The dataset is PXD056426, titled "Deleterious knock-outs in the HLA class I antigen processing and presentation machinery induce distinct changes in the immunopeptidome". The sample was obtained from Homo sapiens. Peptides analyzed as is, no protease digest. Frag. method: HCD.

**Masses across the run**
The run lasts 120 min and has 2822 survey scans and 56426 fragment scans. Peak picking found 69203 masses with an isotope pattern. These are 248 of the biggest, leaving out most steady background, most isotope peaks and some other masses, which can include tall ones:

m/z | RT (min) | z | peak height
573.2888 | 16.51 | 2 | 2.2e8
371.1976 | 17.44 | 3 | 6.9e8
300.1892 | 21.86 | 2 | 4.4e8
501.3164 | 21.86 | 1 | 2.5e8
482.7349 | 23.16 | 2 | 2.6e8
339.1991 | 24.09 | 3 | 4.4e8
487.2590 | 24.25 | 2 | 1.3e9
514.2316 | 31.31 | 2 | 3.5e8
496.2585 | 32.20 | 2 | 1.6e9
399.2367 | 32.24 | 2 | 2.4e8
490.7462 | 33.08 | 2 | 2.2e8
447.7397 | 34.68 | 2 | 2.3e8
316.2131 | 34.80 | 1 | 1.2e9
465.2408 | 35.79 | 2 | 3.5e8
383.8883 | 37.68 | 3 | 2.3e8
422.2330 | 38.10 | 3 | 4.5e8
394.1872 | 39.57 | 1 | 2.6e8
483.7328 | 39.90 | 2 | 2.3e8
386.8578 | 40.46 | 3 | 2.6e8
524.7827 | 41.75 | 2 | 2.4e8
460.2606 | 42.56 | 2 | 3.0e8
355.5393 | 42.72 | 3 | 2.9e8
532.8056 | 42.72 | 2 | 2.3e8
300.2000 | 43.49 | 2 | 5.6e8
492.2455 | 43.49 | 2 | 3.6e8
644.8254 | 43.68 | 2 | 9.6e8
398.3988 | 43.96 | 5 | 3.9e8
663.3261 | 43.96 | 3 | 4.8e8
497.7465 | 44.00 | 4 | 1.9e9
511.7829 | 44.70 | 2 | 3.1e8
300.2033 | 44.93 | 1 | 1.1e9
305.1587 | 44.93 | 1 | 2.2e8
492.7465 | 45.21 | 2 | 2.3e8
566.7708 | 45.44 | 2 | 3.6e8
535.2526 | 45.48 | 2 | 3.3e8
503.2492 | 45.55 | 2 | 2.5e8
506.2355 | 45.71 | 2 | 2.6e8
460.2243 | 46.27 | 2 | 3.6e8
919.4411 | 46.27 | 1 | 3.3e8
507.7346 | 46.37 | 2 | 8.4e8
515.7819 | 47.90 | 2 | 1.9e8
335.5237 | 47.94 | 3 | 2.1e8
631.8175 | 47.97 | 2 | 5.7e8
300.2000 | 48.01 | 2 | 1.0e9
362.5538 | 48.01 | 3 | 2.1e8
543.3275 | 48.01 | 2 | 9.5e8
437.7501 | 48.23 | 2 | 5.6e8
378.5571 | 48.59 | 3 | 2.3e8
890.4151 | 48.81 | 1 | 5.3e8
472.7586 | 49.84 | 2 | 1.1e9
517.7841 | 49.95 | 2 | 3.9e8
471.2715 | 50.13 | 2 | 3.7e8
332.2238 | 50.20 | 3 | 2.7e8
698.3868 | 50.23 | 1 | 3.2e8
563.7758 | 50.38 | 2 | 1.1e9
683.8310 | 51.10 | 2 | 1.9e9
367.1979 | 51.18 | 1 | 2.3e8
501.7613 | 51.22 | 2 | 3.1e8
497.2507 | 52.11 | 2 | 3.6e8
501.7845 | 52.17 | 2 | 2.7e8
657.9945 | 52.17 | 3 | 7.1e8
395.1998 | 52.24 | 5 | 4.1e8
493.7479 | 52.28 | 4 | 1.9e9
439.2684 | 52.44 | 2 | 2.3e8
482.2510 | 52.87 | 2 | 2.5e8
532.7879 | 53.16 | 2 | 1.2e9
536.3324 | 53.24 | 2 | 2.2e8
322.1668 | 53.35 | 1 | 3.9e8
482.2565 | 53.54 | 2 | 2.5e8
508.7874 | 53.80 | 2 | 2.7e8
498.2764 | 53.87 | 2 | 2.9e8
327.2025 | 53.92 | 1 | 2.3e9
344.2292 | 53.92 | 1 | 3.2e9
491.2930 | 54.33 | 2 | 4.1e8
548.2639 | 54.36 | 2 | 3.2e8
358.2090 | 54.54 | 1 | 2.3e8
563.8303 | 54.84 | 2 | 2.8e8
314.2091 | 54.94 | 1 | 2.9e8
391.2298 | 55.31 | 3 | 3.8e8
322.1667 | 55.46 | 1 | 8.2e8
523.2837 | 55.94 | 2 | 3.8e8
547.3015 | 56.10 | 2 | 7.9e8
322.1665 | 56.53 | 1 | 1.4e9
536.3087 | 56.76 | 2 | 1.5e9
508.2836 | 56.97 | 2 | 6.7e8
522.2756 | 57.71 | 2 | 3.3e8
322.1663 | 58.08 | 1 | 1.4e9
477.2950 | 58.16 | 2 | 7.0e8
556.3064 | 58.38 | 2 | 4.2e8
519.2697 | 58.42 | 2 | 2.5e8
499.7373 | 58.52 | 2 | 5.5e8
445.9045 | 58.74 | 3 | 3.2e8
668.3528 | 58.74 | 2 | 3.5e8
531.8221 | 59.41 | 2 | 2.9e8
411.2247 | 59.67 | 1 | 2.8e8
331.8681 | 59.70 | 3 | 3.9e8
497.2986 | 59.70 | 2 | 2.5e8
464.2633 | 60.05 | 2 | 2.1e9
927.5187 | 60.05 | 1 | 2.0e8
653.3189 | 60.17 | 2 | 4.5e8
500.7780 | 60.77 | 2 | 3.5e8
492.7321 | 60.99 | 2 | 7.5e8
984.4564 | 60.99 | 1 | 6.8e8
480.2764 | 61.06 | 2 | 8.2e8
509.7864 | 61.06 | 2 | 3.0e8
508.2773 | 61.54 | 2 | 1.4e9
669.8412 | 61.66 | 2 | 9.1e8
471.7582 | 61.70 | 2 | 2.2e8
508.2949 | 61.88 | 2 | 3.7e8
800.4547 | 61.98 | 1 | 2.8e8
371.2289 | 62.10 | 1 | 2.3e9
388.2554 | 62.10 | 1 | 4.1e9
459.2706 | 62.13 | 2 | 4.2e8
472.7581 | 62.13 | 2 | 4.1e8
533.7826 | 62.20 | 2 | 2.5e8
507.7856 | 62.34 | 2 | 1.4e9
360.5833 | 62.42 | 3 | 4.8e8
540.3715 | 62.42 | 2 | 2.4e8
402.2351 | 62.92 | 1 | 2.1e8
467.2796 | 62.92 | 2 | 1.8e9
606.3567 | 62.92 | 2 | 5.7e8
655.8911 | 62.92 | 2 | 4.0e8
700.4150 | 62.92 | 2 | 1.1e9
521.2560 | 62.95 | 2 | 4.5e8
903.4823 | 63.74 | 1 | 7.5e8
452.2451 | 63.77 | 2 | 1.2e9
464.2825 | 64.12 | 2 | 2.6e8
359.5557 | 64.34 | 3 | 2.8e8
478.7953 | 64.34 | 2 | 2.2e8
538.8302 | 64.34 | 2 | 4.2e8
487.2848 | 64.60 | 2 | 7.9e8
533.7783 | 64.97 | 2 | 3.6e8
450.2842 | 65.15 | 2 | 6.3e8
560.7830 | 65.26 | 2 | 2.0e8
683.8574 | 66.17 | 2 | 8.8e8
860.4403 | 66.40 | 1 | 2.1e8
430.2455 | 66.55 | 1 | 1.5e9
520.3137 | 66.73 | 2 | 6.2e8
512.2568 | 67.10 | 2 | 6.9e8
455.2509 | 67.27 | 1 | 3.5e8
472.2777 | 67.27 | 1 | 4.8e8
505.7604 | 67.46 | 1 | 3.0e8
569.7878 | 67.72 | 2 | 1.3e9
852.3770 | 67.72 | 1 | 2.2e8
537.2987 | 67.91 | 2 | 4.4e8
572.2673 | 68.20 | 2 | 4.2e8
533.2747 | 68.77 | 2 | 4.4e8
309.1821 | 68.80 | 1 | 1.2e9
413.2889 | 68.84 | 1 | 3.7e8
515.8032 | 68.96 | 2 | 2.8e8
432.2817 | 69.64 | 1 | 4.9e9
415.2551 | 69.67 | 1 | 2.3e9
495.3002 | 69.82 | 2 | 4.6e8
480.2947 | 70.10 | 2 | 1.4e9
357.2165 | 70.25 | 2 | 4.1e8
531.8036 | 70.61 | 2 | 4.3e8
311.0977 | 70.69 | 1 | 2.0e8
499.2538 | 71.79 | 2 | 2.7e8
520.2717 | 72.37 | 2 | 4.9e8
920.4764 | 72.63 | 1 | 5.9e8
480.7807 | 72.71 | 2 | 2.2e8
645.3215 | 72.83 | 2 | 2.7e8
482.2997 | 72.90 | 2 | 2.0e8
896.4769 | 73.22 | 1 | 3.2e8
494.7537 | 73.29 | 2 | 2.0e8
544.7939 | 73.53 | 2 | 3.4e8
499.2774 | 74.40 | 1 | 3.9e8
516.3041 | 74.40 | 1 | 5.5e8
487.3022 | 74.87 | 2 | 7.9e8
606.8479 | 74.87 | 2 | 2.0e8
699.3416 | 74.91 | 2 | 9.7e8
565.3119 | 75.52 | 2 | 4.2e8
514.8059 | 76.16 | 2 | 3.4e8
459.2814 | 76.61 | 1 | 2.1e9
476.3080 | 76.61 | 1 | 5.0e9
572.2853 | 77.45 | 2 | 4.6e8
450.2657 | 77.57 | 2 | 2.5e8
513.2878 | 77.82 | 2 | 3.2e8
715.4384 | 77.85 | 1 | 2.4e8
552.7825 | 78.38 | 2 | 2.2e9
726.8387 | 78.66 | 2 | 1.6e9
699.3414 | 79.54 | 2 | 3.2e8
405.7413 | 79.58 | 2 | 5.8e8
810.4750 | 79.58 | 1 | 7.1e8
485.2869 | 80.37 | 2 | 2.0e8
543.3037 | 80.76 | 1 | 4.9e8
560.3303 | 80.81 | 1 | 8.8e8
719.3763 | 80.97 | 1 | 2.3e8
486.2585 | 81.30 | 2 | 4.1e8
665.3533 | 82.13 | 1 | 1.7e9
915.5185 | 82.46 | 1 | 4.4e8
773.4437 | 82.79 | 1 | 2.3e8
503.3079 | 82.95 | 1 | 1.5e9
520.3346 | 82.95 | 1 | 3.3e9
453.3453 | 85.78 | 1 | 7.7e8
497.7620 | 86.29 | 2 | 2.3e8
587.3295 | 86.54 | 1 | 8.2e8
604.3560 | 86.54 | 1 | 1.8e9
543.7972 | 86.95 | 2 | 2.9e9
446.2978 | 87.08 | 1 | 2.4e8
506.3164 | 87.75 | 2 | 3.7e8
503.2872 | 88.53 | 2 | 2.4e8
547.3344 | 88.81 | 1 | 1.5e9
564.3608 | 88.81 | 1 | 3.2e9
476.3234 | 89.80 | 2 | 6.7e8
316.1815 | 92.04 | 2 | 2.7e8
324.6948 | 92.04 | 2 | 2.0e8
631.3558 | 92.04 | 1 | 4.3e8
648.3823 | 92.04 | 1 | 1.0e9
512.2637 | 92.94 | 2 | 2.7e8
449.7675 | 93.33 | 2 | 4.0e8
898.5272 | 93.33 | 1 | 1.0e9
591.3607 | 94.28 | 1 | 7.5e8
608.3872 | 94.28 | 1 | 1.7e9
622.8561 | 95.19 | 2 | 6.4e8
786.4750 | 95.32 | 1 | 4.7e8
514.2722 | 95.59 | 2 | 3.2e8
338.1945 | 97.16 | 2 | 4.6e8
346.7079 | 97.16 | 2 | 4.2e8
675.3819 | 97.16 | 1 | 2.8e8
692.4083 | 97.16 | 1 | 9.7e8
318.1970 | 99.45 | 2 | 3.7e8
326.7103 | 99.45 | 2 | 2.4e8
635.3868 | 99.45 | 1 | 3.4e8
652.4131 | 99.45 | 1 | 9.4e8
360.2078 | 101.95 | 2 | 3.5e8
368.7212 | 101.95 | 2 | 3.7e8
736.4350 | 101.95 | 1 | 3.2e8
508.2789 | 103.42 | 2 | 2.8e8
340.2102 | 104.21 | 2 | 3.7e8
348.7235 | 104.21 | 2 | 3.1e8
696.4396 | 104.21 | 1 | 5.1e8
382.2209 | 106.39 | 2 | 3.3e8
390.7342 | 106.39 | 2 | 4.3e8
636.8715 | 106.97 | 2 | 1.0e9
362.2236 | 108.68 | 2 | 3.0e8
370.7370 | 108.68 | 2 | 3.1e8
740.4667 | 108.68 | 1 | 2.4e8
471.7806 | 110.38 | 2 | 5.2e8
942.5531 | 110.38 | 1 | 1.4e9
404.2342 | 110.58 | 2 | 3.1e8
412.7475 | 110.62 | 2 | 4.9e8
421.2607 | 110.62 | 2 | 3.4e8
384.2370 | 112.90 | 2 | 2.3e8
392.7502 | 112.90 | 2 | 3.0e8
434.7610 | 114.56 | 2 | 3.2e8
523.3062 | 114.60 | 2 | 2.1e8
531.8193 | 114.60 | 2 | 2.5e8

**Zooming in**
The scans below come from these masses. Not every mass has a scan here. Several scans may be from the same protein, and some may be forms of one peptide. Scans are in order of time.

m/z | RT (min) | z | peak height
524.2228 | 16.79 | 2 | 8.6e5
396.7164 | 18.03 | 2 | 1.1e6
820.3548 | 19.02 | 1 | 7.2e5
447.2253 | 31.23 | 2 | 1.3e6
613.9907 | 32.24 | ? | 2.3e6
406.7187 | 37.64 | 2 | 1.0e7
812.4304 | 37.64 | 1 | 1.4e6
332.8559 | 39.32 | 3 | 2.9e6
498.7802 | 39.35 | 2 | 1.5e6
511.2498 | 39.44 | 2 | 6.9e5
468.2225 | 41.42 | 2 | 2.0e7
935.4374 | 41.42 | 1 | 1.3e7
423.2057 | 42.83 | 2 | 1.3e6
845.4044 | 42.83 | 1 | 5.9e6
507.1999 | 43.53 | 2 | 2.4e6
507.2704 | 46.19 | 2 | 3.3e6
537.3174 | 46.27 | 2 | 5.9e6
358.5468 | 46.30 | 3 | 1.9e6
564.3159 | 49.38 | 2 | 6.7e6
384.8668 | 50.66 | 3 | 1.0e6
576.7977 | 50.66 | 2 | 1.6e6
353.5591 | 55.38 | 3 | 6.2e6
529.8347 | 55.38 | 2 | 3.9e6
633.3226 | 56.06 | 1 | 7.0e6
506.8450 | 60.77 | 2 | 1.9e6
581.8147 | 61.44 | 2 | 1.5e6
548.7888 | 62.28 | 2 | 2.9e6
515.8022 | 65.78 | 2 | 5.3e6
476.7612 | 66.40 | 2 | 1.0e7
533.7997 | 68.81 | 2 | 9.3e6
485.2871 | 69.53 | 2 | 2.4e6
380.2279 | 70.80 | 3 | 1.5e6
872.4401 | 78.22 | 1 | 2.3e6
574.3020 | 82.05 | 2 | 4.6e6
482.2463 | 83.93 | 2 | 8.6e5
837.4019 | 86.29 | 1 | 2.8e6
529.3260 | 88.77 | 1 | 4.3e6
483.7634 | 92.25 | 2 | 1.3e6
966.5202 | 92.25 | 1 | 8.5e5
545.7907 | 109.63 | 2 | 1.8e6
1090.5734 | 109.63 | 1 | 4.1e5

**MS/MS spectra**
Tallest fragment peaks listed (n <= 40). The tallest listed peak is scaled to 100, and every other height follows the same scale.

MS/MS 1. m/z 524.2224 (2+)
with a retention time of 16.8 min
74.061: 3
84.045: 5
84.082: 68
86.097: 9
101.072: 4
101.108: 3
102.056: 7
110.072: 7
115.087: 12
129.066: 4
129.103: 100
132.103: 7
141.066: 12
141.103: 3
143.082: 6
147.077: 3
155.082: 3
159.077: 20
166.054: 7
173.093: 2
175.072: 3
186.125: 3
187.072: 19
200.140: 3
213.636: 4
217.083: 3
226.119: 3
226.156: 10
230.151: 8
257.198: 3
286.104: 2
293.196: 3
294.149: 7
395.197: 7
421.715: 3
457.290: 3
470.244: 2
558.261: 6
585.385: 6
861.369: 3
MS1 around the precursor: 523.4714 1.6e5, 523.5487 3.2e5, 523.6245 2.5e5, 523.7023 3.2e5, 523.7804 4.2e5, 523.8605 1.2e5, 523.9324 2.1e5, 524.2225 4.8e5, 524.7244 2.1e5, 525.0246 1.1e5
Ranked matches:
- GESSEYTKM(+15.99) [99%]
Interpreted peaks:
166.054: y1
294.149: y2
395.197: y3
558.261: y4
861.369: y7
187.072: b2
230.151: y2-CH4SO
159.077: a2
74.061: immonium T
84.045: immonium E-H2O
84.082: immonium K-NH3
101.108: immonium K
102.056: immonium E

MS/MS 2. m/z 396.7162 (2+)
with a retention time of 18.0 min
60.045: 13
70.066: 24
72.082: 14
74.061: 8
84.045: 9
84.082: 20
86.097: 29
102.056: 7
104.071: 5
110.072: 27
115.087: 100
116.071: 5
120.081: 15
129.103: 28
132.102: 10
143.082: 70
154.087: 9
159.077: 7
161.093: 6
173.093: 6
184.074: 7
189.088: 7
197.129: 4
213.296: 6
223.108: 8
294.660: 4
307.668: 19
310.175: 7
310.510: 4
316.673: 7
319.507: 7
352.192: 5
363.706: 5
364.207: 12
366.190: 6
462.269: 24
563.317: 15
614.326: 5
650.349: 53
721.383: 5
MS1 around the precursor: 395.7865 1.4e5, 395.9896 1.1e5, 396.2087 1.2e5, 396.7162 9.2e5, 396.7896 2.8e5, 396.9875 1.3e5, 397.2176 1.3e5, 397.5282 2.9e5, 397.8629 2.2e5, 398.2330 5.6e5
Ranked matches:
- AASTSRSL [99%]
Interpreted peaks:
132.102: y1
462.269: y4
563.317: y5
650.349: y6
721.383: y7
143.082: b2
316.673: y6-H2O 2+
352.192: y7-H2O 2+
115.087: a2
159.077: internal-AS
161.093: internal-ST-CO
189.088: internal-ST
60.045: immonium S
74.061: immonium T
86.097: immonium L/I

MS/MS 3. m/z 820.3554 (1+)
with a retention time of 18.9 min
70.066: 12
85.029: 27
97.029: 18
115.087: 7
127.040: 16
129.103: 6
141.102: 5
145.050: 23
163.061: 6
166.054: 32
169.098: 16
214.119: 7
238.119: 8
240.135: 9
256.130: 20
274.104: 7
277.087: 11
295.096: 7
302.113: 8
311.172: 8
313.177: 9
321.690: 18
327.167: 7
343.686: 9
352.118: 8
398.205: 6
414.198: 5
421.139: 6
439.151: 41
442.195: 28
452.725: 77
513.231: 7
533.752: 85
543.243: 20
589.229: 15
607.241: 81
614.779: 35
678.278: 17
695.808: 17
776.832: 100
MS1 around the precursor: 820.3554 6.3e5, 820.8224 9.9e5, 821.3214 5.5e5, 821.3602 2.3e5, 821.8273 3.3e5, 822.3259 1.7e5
Ranked matches:
- AAAPASGEM(+15.99) [99%]
Interpreted peaks:
166.054: y1
295.096: y2
352.118: y3
439.151: y4
607.241: y6
678.278: y7
214.119: b3
311.172: b4
277.087: y2-H2O
421.139: y4-H2O
543.243: y6-CH4SO
589.229: y6-H2O
115.087: a2
238.119: internal-PAS-H2O
240.135: internal-AAP
256.130: internal-PAS
274.104: internal-SGE
327.167: internal-APAS
442.195: internal-PASGE
70.066: immonium P

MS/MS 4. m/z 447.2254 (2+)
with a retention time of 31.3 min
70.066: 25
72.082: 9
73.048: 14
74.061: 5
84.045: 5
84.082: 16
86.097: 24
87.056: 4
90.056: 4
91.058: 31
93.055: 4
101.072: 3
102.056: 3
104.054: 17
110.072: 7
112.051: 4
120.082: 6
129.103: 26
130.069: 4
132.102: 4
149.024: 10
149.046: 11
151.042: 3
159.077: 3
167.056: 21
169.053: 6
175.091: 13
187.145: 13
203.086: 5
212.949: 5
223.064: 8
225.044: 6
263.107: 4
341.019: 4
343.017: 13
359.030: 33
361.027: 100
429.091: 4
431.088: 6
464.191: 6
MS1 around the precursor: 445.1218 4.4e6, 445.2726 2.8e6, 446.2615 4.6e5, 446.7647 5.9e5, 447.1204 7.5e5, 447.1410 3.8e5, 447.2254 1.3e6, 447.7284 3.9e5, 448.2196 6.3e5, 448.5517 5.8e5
Ranked matches:
- MADSGTKAL [90%]
Interpreted peaks:
132.102: y1
203.086: b2
175.091: a2
74.061: immonium T
84.082: immonium K-NH3
86.097: immonium L/I
104.054: immonium M

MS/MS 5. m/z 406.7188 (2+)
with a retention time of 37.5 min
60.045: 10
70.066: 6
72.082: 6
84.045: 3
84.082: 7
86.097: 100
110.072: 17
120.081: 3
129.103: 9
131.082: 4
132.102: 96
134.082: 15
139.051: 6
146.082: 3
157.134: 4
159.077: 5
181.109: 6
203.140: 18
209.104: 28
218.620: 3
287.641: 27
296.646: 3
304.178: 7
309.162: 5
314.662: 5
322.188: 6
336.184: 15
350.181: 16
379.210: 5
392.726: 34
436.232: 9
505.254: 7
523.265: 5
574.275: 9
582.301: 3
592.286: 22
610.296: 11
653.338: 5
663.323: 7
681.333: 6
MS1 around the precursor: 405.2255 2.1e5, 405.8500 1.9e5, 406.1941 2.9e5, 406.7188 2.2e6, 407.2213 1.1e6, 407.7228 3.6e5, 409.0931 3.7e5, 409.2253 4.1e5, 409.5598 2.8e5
Ranked matches:
- HALGGSSAL [99%]
Interpreted peaks:
132.102: y1
203.140: y2
209.104: b2
322.188: b3
379.210: b4
436.232: b5
218.620: b5 2+
523.265: b6
610.296: b7
681.333: b8
304.178: b3-H2O
505.254: b6-H2O
592.286: b7-H2O
296.646: b7-H2O 2+
663.323: b8-H2O
181.109: a2
582.301: a7
653.338: a8
131.082: internal-SA-CO
159.077: internal-SA
60.045: immonium S
86.097: immonium L/I
110.072: immonium H

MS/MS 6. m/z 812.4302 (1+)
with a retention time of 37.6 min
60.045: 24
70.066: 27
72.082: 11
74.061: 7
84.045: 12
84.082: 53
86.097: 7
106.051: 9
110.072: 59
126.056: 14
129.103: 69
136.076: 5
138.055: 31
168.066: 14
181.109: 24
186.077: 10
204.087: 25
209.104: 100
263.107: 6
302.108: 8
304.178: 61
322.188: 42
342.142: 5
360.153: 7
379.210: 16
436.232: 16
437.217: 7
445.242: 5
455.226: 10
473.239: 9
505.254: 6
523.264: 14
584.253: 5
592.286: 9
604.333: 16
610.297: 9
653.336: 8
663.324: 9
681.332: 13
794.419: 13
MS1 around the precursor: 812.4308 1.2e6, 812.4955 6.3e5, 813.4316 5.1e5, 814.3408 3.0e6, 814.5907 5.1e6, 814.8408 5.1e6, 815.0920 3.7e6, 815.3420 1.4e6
The same neutral mass as scan 5, in a different charge state and at about the same time. Recurring here: scan 5's b2, b3, b4, b5, b6, b7 and b8.
Ranked matches:
- HALGGSSAL [99%]
Interpreted peaks:
604.333: y7
209.104: b2
322.188: b3
379.210: b4
436.232: b5
523.264: b6
610.297: b7
681.332: b8
473.239: y6-H2O
505.254: b6-H2O
592.286: b7-H2O
663.324: b8-H2O
181.109: a2
653.336: a8
794.419: precursor-H2O
60.045: immonium S
86.097: immonium L/I
110.072: immonium H

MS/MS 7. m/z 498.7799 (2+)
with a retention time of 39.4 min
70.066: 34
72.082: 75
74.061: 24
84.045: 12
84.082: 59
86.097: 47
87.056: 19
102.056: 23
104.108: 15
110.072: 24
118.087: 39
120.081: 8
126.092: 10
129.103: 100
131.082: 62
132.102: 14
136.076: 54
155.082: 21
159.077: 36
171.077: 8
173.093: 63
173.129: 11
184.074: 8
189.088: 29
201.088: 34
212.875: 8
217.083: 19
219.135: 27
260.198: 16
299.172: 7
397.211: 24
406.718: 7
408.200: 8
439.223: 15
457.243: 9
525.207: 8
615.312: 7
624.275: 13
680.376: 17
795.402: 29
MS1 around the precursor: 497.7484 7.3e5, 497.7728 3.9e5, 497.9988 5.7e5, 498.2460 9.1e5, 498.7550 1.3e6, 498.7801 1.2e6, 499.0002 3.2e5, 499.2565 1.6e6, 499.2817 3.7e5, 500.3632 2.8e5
Ranked matches:
- SENGHVIKL [99%]
Interpreted peaks:
132.102: y1
260.198: y2
217.083: b2
525.207: b5
624.275: b6
189.088: a2
408.200: internal-NGHV
72.082: immonium V
84.045: immonium E-H2O
84.082: immonium K-NH3
86.097: immonium L/I
87.056: immonium N
102.056: immonium E
110.072: immonium H

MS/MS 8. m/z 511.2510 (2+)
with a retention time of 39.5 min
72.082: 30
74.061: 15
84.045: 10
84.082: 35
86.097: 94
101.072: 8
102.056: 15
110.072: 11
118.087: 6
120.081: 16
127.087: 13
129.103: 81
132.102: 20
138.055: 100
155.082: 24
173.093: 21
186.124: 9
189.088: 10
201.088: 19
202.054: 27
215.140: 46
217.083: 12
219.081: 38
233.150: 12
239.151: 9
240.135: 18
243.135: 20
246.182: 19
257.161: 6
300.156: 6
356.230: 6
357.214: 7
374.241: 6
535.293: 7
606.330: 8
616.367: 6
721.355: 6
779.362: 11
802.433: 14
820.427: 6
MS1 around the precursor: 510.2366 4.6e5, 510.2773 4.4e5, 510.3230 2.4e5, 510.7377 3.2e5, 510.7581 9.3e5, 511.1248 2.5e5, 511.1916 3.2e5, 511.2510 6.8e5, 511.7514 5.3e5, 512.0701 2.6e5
Ranked matches:
- LEDEGKAM(+15.99)L [35%]
Interpreted peaks:
132.102: y1
535.293: y5
779.362: y7
243.135: b2
215.140: a2
257.161: internal-GKA
84.045: immonium E-H2O
84.082: immonium K-NH3
86.097: immonium L/I
102.056: immonium E

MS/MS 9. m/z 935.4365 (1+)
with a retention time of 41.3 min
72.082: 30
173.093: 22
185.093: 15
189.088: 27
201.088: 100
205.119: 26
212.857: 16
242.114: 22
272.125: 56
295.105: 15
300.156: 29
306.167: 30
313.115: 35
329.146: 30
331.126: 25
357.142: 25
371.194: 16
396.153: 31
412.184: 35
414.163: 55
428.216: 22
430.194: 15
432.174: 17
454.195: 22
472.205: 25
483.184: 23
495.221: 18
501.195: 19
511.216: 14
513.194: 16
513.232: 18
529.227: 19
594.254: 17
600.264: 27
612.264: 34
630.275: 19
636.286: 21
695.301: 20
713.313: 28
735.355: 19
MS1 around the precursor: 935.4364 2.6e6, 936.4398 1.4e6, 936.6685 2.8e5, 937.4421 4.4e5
Ranked matches:
- AEVGDGTTSV [99%]
Interpreted peaks:
205.119: y2
306.167: y3
636.286: y7
735.355: y8
201.088: b2
300.156: b3
472.205: b5
529.227: b6
630.275: b7
454.195: b5-H2O
511.216: b6-H2O
612.264: b7-H2O
713.313: b8-H2O
173.093: a2
189.088: internal-TS
272.125: internal-VGD
329.146: internal-VGDG
331.126: internal-GDGT
72.082: immonium V

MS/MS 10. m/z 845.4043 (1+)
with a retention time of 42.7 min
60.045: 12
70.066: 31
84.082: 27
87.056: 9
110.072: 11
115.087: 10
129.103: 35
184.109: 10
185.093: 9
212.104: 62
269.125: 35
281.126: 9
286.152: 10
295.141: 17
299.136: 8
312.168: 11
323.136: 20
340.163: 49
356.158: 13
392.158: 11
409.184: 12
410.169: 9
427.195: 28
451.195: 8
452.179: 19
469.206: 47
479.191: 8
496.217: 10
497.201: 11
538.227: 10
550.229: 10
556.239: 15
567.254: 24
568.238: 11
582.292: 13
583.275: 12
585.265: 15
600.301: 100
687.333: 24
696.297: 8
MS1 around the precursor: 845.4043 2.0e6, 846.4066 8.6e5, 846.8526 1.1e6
Ranked matches:
- SASPNGAEL [90%]
Interpreted peaks:
600.301: y6
687.333: y7
585.265: b7
582.292: y6-H2O
583.275: y6-NH3
496.217: b6-H2O
497.201: b6-NH3
567.254: b7-H2O
568.238: b7-NH3
696.297: b8-H2O
60.045: a1
269.125: internal-PNG
281.126: internal-SPN-H2O
299.136: internal-SPN
340.163: internal-PNGA
356.158: internal-SPNG
469.206: internal-PNGAE
70.066: immonium P
87.056: immonium N

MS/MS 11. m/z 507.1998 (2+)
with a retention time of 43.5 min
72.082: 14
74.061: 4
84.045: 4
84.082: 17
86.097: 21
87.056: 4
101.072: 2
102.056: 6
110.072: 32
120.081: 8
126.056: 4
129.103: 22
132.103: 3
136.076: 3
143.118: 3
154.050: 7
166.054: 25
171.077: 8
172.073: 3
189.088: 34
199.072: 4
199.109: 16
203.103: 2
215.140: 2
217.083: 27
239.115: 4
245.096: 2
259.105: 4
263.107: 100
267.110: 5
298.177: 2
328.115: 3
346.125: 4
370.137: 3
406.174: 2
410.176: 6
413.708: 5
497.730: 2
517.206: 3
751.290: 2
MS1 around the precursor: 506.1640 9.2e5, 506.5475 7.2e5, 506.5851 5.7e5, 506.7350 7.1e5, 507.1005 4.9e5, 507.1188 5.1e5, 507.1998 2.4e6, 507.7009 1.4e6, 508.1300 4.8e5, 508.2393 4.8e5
Ranked matches:
- SEESGNFPM(+15.99) [99%]
Interpreted peaks:
166.054: y1
263.107: y2
410.176: y3
217.083: b2
346.125: b3
751.290: b7
199.109: y2-CH4SO
245.096: y2-H2O
199.072: b2-H2O
328.115: b3-H2O
189.088: a2
172.073: internal-GN
259.105: internal-SGN
406.174: internal-SGNF
84.045: immonium E-H2O
87.056: immonium N
102.056: immonium E
120.081: immonium F

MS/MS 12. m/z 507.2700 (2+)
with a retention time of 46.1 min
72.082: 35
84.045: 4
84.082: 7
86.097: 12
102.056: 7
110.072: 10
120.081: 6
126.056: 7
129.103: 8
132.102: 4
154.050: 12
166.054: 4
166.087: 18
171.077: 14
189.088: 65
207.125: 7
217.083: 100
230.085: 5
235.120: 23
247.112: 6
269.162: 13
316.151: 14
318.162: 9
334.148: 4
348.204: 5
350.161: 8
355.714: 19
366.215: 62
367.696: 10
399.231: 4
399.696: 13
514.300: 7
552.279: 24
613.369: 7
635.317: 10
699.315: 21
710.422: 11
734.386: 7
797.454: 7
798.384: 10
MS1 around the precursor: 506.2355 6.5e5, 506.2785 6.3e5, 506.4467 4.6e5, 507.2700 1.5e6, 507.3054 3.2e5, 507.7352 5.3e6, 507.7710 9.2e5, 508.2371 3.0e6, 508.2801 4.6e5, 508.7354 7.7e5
Ranked matches:
- SESPVERPL [99%]
Interpreted peaks:
132.102: y1
514.300: y4
613.369: y5
710.422: y6
355.714: y6 2+
797.454: y7
399.231: y7 2+
217.083: b2
189.088: a2
72.082: immonium V
84.045: immonium E-H2O
86.097: immonium L/I
102.056: immonium E
Probably co-isolated: SEVM(+15.99)GEPHL (2+), giving y2 269.162, b3 316.151, y3 366.215, y5 552.279, y6 699.315, y7 798.384

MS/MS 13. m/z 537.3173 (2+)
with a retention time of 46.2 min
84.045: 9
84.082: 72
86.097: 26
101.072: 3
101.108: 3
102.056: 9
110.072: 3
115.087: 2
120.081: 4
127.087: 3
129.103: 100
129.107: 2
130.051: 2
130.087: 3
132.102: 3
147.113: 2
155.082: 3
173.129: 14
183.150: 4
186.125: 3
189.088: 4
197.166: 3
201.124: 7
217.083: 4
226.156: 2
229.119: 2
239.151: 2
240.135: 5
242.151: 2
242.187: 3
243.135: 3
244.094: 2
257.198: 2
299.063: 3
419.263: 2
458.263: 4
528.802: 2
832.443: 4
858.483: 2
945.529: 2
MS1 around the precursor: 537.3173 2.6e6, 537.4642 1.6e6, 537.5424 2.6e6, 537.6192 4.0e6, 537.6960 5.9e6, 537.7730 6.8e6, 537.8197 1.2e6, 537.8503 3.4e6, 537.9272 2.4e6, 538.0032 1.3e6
Ranked matches:
- KLSEKIDQL [99%]
Interpreted peaks:
132.102: y1
832.443: y7
945.529: y8
242.187: b2
458.263: b4
242.151: y2-H2O
243.135: y2-NH3
101.108: a1
528.802: precursor-NH3 2+
84.045: immonium E-H2O
84.082: immonium K-NH3
86.097: immonium L/I
101.072: immonium Q
102.056: immonium E

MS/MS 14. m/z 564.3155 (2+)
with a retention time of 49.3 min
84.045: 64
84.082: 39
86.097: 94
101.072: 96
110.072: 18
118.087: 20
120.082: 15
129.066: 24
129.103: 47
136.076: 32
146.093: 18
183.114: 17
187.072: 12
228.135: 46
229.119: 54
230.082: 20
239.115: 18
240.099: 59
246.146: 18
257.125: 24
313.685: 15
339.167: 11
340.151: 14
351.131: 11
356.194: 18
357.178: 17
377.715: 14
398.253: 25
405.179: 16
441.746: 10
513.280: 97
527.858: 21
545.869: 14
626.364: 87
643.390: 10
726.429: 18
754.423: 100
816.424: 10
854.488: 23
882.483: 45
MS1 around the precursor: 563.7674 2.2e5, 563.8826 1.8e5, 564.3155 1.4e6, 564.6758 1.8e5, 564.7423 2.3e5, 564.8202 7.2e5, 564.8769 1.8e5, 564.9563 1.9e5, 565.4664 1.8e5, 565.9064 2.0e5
Ranked matches:
- RLQDLQQQV [99%]
Interpreted peaks:
118.087: y1
246.146: y2
398.253: b3
513.280: b4
626.364: b5
313.685: b5 2+
754.423: b6
377.715: b6 2+
882.483: b7
441.746: b7 2+
228.135: y2-H2O
229.119: y2-NH3
356.194: y3-H2O
357.178: y3-NH3
726.429: a6
854.488: a7
257.125: internal-QQ
84.045: immonium Q-NH3
86.097: immonium L/I
101.072: immonium Q

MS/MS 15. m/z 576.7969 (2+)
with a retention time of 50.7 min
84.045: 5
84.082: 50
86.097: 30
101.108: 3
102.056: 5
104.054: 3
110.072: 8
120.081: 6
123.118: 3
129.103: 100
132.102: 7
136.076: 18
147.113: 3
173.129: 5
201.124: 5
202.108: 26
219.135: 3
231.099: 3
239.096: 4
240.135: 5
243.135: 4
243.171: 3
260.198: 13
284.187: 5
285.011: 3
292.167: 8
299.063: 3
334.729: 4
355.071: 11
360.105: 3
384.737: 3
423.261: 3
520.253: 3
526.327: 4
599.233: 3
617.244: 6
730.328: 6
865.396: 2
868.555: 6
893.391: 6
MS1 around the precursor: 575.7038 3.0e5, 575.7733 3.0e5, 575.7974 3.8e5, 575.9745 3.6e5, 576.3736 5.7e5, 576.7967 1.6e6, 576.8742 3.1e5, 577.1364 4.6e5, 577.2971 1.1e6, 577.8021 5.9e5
Ranked matches:
- KEDEDIYKL [99%]
Interpreted peaks:
132.102: y1
260.198: y2
423.261: y3
617.244: b5
730.328: b6
893.391: b7
243.171: y2-NH3
240.135: b2-H2O
599.233: b5-H2O
101.108: a1
865.396: a7
360.105: internal-DED
84.045: immonium E-H2O
84.082: immonium K-NH3
86.097: immonium L/I
102.056: immonium E
136.076: immonium Y

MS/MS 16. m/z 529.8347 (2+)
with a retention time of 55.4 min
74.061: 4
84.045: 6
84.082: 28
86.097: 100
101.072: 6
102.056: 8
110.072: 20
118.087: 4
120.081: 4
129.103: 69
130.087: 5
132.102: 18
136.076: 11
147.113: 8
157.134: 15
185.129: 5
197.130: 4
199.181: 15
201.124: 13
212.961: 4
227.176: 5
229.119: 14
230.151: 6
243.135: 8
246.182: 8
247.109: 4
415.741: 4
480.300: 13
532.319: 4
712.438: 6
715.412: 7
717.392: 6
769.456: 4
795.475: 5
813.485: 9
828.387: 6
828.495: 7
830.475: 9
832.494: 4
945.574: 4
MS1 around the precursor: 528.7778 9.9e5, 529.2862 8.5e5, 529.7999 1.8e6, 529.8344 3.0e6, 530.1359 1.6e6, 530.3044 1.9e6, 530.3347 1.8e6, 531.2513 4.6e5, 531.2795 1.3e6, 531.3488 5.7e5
Ranked matches:
- ILDRLTTKV [95%]
Interpreted peaks:
118.087: y1
246.182: y2
832.494: y7
945.574: y8
227.176: b2
712.438: b6
813.485: b7
480.300: b4-H2O
795.475: b7-H2O
199.181: a2
74.061: immonium T
84.082: immonium K-NH3
86.097: immonium L/I

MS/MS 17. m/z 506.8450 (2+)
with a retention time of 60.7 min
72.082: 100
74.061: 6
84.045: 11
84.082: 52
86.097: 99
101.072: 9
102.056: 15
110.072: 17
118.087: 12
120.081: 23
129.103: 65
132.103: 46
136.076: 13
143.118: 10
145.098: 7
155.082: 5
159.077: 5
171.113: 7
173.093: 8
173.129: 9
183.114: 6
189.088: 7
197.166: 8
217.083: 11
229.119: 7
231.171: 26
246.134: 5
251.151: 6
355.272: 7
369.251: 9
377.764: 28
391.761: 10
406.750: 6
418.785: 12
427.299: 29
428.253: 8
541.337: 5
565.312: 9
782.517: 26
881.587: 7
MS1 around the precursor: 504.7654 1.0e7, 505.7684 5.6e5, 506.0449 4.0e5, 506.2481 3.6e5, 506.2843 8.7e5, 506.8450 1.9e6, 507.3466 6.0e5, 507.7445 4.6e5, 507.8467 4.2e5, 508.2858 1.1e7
Ranked matches:
- KLLKEAVVL [70%]
- KLAIVSLGVI [5%]
More than one peptide fits the precursor and some of the fragments.
Interpreted peaks (first sequence):
132.103: y1
231.171: y2
355.272: b3
782.517: b7
391.761: b7 2+
881.587: b8
143.118: internal-AV-CO
171.113: internal-AV
428.253: internal-KEAV
72.082: immonium V
84.045: immonium E-H2O
84.082: immonium K-NH3
86.097: immonium L/I
102.056: immonium E

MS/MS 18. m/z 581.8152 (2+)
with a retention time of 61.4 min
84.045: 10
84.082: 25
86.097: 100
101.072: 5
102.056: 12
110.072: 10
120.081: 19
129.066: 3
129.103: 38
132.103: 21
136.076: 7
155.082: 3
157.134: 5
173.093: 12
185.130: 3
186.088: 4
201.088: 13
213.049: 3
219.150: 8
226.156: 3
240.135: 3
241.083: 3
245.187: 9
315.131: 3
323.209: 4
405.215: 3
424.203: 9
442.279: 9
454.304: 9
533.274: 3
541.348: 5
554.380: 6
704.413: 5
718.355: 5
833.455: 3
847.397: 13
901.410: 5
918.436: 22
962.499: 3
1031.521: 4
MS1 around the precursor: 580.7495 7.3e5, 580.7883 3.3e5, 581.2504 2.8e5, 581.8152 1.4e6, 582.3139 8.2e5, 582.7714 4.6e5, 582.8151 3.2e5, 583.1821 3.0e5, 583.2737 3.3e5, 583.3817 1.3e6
Ranked matches:
- KEFQGQEAIL [90%]
Interpreted peaks:
132.103: y1
245.187: y2
405.215: b3
533.274: b4
718.355: b6
847.397: b7
424.203: b7 2+
918.436: b8
1031.521: b9
240.135: b2-H2O
901.410: b8-NH3
157.134: internal-AI-CO
185.130: internal-AI
186.088: internal-QG
315.131: internal-GQE
84.045: immonium E-H2O
84.082: immonium K-NH3
86.097: immonium L/I
101.072: immonium Q
102.056: immonium E
120.081: immonium F
Probably co-isolated: AEEEYVGPRL (2+), giving b2 201.088, y4 442.279, y5 541.348, y6 704.413, y7 833.455, y8 962.499

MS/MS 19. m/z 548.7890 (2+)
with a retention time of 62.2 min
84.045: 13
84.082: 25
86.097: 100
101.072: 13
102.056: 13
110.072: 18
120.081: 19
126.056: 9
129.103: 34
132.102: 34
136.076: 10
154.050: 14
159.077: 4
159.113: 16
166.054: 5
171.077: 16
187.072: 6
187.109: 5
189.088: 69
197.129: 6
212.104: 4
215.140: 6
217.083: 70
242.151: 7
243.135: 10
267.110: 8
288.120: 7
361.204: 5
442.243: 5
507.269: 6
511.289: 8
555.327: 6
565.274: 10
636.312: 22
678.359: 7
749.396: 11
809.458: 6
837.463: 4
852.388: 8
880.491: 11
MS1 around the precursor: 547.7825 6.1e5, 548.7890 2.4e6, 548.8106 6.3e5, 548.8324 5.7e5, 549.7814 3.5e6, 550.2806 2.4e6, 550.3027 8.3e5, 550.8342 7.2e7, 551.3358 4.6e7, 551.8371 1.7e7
Ranked matches:
- SEAGLQHEIL [99%]
Interpreted peaks:
132.102: y1
511.289: y4
809.458: y7
880.491: y8
217.083: b2
288.120: b3
852.388: b8
189.088: a2
215.140: internal-EI-CO
242.151: internal-LQ
243.135: internal-EI
267.110: internal-HE
84.045: immonium E-H2O
86.097: immonium L/I
101.072: immonium Q
102.056: immonium E
110.072: immonium H

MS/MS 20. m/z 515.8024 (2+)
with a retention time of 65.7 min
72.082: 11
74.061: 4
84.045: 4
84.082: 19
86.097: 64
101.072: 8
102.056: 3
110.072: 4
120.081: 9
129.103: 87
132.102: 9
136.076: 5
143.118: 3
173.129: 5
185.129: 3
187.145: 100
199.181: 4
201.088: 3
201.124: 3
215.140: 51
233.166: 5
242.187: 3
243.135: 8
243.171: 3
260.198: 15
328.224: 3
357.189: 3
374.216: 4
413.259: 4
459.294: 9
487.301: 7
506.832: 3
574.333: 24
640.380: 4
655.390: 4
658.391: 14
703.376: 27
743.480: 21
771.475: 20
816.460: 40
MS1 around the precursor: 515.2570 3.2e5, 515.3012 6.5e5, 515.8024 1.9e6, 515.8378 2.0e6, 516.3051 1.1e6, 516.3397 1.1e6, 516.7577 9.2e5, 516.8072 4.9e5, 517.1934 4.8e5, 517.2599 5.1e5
Ranked matches:
- TLLESIRQA [99%]
Interpreted peaks:
374.216: y3
487.301: y4
574.333: y5
703.376: y6
816.460: y7
215.140: b2
328.224: b3
201.088: y2-NH3
357.189: y3-NH3
74.061: a1
187.145: a2
173.129: internal-SI-CO
201.124: internal-SI
243.135: internal-LE
84.045: immonium E-H2O
86.097: immonium L/I
101.072: immonium Q
102.056: immonium E

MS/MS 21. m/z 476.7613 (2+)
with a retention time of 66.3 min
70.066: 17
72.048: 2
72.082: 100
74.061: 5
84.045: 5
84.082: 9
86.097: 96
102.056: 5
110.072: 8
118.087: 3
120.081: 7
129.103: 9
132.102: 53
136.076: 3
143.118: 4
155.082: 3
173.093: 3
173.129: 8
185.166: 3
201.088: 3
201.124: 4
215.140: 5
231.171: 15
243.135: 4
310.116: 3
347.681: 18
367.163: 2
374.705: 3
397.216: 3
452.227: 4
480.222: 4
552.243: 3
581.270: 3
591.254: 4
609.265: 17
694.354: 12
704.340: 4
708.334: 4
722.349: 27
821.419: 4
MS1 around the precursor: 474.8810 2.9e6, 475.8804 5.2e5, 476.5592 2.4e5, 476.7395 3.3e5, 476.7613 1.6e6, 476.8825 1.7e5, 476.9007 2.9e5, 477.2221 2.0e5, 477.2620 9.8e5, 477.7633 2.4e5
Ranked matches:
- LEGHDGIVL [95%]
Interpreted peaks:
132.102: y1
231.171: y2
243.135: b2
552.243: b5
609.265: b6
722.349: b7
821.419: b8
591.254: b6-H2O
704.340: b7-H2O
215.140: a2
581.270: a6
694.354: a7
310.116: internal-GHD
72.082: immonium V
84.045: immonium E-H2O
86.097: immonium L/I
102.056: immonium E
110.072: immonium H

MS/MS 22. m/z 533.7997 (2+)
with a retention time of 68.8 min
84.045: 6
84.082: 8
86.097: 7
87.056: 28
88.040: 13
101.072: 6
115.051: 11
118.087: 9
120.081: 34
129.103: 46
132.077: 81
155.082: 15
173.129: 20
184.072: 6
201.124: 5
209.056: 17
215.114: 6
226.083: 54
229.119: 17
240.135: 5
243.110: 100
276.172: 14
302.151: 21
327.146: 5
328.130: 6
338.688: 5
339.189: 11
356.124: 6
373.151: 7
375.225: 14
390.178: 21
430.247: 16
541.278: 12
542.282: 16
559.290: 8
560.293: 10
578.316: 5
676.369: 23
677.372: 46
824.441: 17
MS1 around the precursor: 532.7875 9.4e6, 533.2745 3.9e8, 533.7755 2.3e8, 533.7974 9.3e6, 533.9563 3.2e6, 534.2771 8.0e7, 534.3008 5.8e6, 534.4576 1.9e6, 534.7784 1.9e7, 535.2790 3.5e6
Ranked matches: unassigned

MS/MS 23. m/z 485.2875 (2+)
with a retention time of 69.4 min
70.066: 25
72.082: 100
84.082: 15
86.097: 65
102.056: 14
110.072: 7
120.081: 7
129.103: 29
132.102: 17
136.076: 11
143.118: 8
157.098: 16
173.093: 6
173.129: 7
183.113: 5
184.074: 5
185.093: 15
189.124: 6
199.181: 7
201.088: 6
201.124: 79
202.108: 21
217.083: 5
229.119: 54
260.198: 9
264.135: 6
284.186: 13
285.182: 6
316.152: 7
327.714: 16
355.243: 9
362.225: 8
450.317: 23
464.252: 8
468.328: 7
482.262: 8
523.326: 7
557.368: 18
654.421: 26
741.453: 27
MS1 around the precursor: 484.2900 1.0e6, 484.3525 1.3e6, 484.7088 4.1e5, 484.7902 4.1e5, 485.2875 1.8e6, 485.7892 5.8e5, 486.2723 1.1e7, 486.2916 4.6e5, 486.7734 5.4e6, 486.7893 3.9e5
Ranked matches:
- VESPPSLKL [99%]
Interpreted peaks:
132.102: y1
260.198: y2
557.368: y5
654.421: y6
327.714: y6 2+
741.453: y7
229.119: b2
316.152: b3
362.225: y7-H2O 2+
201.124: a2
157.098: internal-SP-CO
185.093: internal-SP
217.083: internal-ES
523.326: internal-PPSLK
70.066: immonium P
72.082: immonium V
84.082: immonium K-NH3
86.097: immonium L/I
102.056: immonium E

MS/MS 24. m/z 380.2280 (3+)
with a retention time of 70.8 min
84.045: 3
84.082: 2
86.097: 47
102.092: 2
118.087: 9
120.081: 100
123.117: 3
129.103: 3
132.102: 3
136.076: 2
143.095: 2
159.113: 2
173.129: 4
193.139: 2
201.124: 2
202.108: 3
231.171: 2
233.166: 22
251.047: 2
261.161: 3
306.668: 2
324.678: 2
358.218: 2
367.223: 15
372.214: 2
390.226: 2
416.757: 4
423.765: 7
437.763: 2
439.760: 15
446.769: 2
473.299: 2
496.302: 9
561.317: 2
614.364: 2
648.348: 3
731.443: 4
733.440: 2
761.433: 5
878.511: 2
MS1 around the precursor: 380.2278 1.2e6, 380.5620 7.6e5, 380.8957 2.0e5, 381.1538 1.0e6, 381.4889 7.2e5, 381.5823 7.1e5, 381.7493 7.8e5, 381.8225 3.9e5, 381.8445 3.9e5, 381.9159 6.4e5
Ranked matches:
- FLFERKSIV [99%]
Interpreted peaks:
118.087: y1
231.171: y2
731.443: y6
878.511: y7
439.760: y7 2+
496.302: y8 2+
261.161: b2
233.166: a2
173.129: internal-SI-CO
201.124: internal-SI
561.317: internal-FERK
84.045: immonium E-H2O
84.082: immonium K-NH3
86.097: immonium L/I
120.081: immonium F

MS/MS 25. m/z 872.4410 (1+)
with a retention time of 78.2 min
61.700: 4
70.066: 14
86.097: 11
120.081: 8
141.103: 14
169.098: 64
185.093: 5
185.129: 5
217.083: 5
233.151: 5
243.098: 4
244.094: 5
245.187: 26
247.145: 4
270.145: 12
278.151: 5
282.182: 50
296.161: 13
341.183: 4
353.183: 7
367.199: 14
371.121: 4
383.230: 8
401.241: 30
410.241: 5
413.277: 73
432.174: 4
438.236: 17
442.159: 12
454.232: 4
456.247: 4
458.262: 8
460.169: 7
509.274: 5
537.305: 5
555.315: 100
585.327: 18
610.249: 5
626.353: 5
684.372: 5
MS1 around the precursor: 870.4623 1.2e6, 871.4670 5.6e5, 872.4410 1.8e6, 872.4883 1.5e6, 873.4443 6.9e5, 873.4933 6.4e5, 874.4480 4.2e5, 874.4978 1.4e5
Ranked matches:
- SEDGAPALL [90%]
Interpreted peaks:
245.187: y2
413.277: y4
217.083: b2
460.169: b5
371.121: b4-H2O
442.159: b5-H2O
610.249: b7-H2O
432.174: a5
244.094: internal-DGA
282.182: internal-PAL
70.066: immonium P
86.097: immonium L/I

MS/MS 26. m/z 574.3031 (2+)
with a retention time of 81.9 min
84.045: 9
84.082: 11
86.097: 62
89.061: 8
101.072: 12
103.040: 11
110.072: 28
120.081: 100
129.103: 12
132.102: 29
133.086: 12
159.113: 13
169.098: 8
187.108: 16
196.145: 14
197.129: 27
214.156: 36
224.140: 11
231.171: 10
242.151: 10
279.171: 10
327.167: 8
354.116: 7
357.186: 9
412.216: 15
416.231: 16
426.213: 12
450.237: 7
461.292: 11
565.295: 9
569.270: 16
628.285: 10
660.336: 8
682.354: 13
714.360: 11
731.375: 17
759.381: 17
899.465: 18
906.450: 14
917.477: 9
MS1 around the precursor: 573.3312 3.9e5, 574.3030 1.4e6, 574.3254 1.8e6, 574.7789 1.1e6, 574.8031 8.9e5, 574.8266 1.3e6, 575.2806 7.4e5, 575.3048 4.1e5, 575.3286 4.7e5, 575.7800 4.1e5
Ranked matches:
- QLFSQQHFL [99%]
Interpreted peaks:
132.102: y1
279.171: y2
416.231: y3
759.381: y6
906.450: y7
242.151: b2
224.140: b2-H2O
714.360: b6-H2O
426.213: b7-H2O 2+
101.072: a1
214.156: a2
565.295: precursor-H2O 2+
84.045: immonium Q-NH3
86.097: immonium L/I
110.072: immonium H
120.081: immonium F

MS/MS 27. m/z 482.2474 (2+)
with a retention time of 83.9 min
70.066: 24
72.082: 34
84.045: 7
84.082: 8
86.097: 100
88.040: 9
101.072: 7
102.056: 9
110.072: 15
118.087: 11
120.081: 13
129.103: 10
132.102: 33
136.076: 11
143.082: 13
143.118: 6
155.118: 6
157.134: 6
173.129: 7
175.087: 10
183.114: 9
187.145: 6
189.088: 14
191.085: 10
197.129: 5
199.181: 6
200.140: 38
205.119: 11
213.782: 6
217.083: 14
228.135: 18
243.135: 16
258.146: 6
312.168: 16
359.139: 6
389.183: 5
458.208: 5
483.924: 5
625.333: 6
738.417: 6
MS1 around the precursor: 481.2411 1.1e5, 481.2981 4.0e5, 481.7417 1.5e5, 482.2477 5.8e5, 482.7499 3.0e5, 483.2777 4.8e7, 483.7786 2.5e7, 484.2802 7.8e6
Ranked matches:
- SMSAVVQEL [60%]
Interpreted peaks:
132.102: y1
243.135: y2-H2O
359.139: b4-H2O
458.208: b5-H2O
191.085: a2
258.146: internal-SAV
389.183: internal-MSAV
72.082: immonium V
84.045: immonium E-H2O
86.097: immonium L/I
101.072: immonium Q
102.056: immonium E

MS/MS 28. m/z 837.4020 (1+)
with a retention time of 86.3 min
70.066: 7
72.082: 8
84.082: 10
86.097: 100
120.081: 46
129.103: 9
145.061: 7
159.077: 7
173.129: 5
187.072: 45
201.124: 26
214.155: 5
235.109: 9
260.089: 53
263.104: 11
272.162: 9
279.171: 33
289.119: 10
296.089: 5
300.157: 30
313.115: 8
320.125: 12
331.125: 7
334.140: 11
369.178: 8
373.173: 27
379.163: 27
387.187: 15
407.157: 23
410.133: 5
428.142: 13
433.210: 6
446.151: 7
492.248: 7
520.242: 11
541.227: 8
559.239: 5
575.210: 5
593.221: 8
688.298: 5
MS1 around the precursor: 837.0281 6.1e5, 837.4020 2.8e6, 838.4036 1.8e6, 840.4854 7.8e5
Ranked matches:
- GEISGDFL [99%]
Interpreted peaks:
279.171: y2
187.072: b2
300.157: b3
387.187: b4
559.239: b6
433.210: y4-H2O
520.242: y5-H2O
369.178: b4-H2O
541.227: b6-H2O
688.298: b7-H2O
159.077: a2
272.162: a3
145.061: internal-SG
173.129: internal-IS-CO
201.124: internal-IS
235.109: internal-DF-CO
260.089: internal-SGD
263.104: internal-DF
320.125: internal-GDF
373.173: internal-ISGD
407.157: internal-SGDF
86.097: immonium L/I
120.081: immonium F

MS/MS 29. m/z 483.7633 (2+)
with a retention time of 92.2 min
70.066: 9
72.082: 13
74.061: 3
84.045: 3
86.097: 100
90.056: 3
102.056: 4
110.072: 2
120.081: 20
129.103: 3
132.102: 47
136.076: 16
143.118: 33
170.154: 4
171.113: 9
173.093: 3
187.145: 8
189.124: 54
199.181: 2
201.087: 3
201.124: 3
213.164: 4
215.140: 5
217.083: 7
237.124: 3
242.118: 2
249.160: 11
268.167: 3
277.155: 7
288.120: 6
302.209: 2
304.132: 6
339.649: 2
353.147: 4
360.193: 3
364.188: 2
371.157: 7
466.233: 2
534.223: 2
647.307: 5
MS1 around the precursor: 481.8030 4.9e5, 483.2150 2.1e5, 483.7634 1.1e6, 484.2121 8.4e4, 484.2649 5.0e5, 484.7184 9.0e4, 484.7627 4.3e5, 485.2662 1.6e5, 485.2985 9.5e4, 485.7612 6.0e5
Ranked matches:
- YLSEATIGL [98%]
Interpreted peaks:
132.102: y1
189.124: y2
302.209: y3
277.155: b2
364.188: b3
171.113: y2-H2O
647.307: b6-H2O
249.160: a2
173.093: internal-AT
187.145: internal-TI-CO
201.087: internal-EA
201.124: internal-LS
215.140: internal-TI
217.083: internal-SE
288.120: internal-SEA
74.061: immonium T
84.045: immonium E-H2O
86.097: immonium L/I
102.056: immonium E
136.076: immonium Y

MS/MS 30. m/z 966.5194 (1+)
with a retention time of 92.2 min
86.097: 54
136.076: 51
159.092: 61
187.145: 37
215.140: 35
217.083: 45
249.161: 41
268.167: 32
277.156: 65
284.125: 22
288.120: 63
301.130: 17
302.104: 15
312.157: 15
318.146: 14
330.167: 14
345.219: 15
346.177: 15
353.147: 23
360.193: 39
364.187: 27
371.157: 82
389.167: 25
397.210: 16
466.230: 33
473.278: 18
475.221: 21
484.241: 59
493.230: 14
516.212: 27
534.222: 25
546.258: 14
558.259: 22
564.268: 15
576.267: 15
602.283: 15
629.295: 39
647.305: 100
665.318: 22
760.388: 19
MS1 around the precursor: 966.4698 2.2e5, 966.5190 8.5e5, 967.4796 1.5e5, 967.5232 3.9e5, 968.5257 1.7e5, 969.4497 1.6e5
Ranked matches:
- YLSEATIGL [99%]
Interpreted peaks:
277.156: b2
364.187: b3
493.230: b4
564.268: b5
665.318: b6
475.221: b4-H2O
546.258: b5-H2O
647.305: b6-H2O
760.388: b7-H2O
249.161: a2
288.120: internal-SEA
312.157: internal-LSE-H2O
330.167: internal-LSE
389.167: internal-SEAT
86.097: immonium L/I
136.076: immonium Y

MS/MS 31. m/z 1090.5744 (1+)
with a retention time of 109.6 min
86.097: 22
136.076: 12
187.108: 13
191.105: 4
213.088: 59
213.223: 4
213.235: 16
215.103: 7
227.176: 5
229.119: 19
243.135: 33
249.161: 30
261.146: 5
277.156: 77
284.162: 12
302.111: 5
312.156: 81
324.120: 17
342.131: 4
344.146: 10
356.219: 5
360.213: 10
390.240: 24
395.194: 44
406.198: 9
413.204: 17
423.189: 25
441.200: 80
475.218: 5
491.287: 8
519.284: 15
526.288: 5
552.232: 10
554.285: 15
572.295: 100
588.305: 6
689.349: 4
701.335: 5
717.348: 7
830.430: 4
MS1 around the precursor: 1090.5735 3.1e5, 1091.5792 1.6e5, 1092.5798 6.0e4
Ranked matches:
- YLIEPDVEL [99%]
Interpreted peaks:
261.146: y2
360.213: y3
572.295: y5
701.335: y6
277.156: b2
390.240: b3
519.284: b4
830.430: b7
243.135: y2-H2O
554.285: y5-H2O
249.161: a2
491.287: a4
312.156: internal-PDV
324.120: internal-EPD-H2O
342.131: internal-EPD
344.146: internal-DVE
356.219: internal-LIE
441.200: internal-EPDV
86.097: immonium L/I
136.076: immonium Y

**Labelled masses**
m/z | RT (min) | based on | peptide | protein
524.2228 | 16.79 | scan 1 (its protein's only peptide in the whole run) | GESSEYTKM(+15.99) | CECR2 (rests on one peptide)
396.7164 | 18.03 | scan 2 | AASTSRSL | SNAP29
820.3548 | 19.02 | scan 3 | AAAPASGEM(+15.99) | ANKLE2
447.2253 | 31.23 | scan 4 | MADSGTKAL | PRR14L
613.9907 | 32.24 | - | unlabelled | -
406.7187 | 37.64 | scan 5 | HALGGSSAL | BABAM2
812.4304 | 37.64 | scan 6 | HALGGSSAL | BABAM2
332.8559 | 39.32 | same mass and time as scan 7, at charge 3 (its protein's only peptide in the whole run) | SENGHVIKL | DPP10 (rests on one peptide)
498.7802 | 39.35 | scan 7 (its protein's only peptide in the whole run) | SENGHVIKL | DPP10 (rests on one peptide)
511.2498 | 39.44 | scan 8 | LEDEGKAM(+15.99)L (only a guess) | FAM184A, if the peptide is right
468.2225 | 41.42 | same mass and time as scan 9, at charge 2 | AEVGDGTTSV | CCT7
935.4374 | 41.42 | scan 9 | AEVGDGTTSV | CCT7
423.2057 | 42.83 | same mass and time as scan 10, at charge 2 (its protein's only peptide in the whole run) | SASPNGAEL | UNKL (rests on one peptide)
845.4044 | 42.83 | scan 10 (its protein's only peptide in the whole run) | SASPNGAEL | UNKL (rests on one peptide)
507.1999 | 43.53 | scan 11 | SEESGNFPM(+15.99) | GAS2L3
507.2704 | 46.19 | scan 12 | SESPVERPL | SRPK1
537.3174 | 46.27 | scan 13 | KLSEKIDQL | TRAF7
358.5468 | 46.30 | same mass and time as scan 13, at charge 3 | KLSEKIDQL | TRAF7
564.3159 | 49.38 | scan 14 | RLQDLQQQV | SMYD4
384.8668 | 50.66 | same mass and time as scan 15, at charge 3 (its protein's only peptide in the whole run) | KEDEDIYKL | PLK2 (rests on one peptide)
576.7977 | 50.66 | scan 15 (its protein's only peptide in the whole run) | KEDEDIYKL | PLK2 (rests on one peptide)
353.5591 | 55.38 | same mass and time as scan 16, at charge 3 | ILDRLTTKV | SNAP29
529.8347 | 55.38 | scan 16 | ILDRLTTKV | SNAP29
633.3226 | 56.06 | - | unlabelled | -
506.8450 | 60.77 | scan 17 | KLLKEAVVL (uncertain) | KATNA1, if the peptide is right
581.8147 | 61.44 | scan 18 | KEFQGQEAIL | FAM184A
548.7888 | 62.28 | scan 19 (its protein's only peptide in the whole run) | SEAGLQHEIL | LRSAM1 (rests on one peptide)
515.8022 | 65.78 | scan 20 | TLLESIRQA | WASHC1 (or a close relative)
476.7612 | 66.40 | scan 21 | LEGHDGIVL | TRAF7
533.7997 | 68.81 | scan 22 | unlabelled | -
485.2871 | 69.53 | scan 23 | VESPPSLKL | ALG11
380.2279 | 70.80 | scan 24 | FLFERKSIV | PRR14L
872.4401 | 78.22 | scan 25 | SEDGAPALL | FZD2
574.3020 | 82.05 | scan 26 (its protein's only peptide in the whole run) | QLFSQQHFL | TNRC18 (rests on one peptide)
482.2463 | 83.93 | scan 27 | SMSAVVQEL (uncertain) | PRR14L, if the peptide is right
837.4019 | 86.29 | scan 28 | GEISGDFL | OFD1
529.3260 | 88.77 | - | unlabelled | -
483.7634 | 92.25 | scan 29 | YLSEATIGL | ALG11
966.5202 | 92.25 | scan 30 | YLSEATIGL | ALG11
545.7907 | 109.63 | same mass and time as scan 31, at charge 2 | YLIEPDVEL | ARMC8
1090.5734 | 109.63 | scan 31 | YLIEPDVEL | ARMC8

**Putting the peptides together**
- Scans 2 and 16: 2 peptides of Synaptosomal-associated protein 29 (SNAP29, O95721). These scans cover residues 57-64 and 233-241 of its 258 residues.
- Scans 4 and 24: 2 peptides of Protein PRR14L (PRR14L, Q5THK1). These scans cover residues 565-573 and 746-754 of its 2151 residues. Scan 27 may belong here too.
- Scans 13 and 21: 2 peptides of E3 ubiquitin-protein ligase TRAF7 (TRAF7, Q6Q0C0). These scans cover residues 321-329 and 435-443 of its 670 residues.
- Scans 23, 29 and 30: 2 peptides of GDP-Man:Man(3)GlcNAc(2)-PP-Dol alpha-1,2-mannosyltransferase (ALG11, Q2TAA5). These scans cover residues 331-339 and 384-392 of its 492 residues.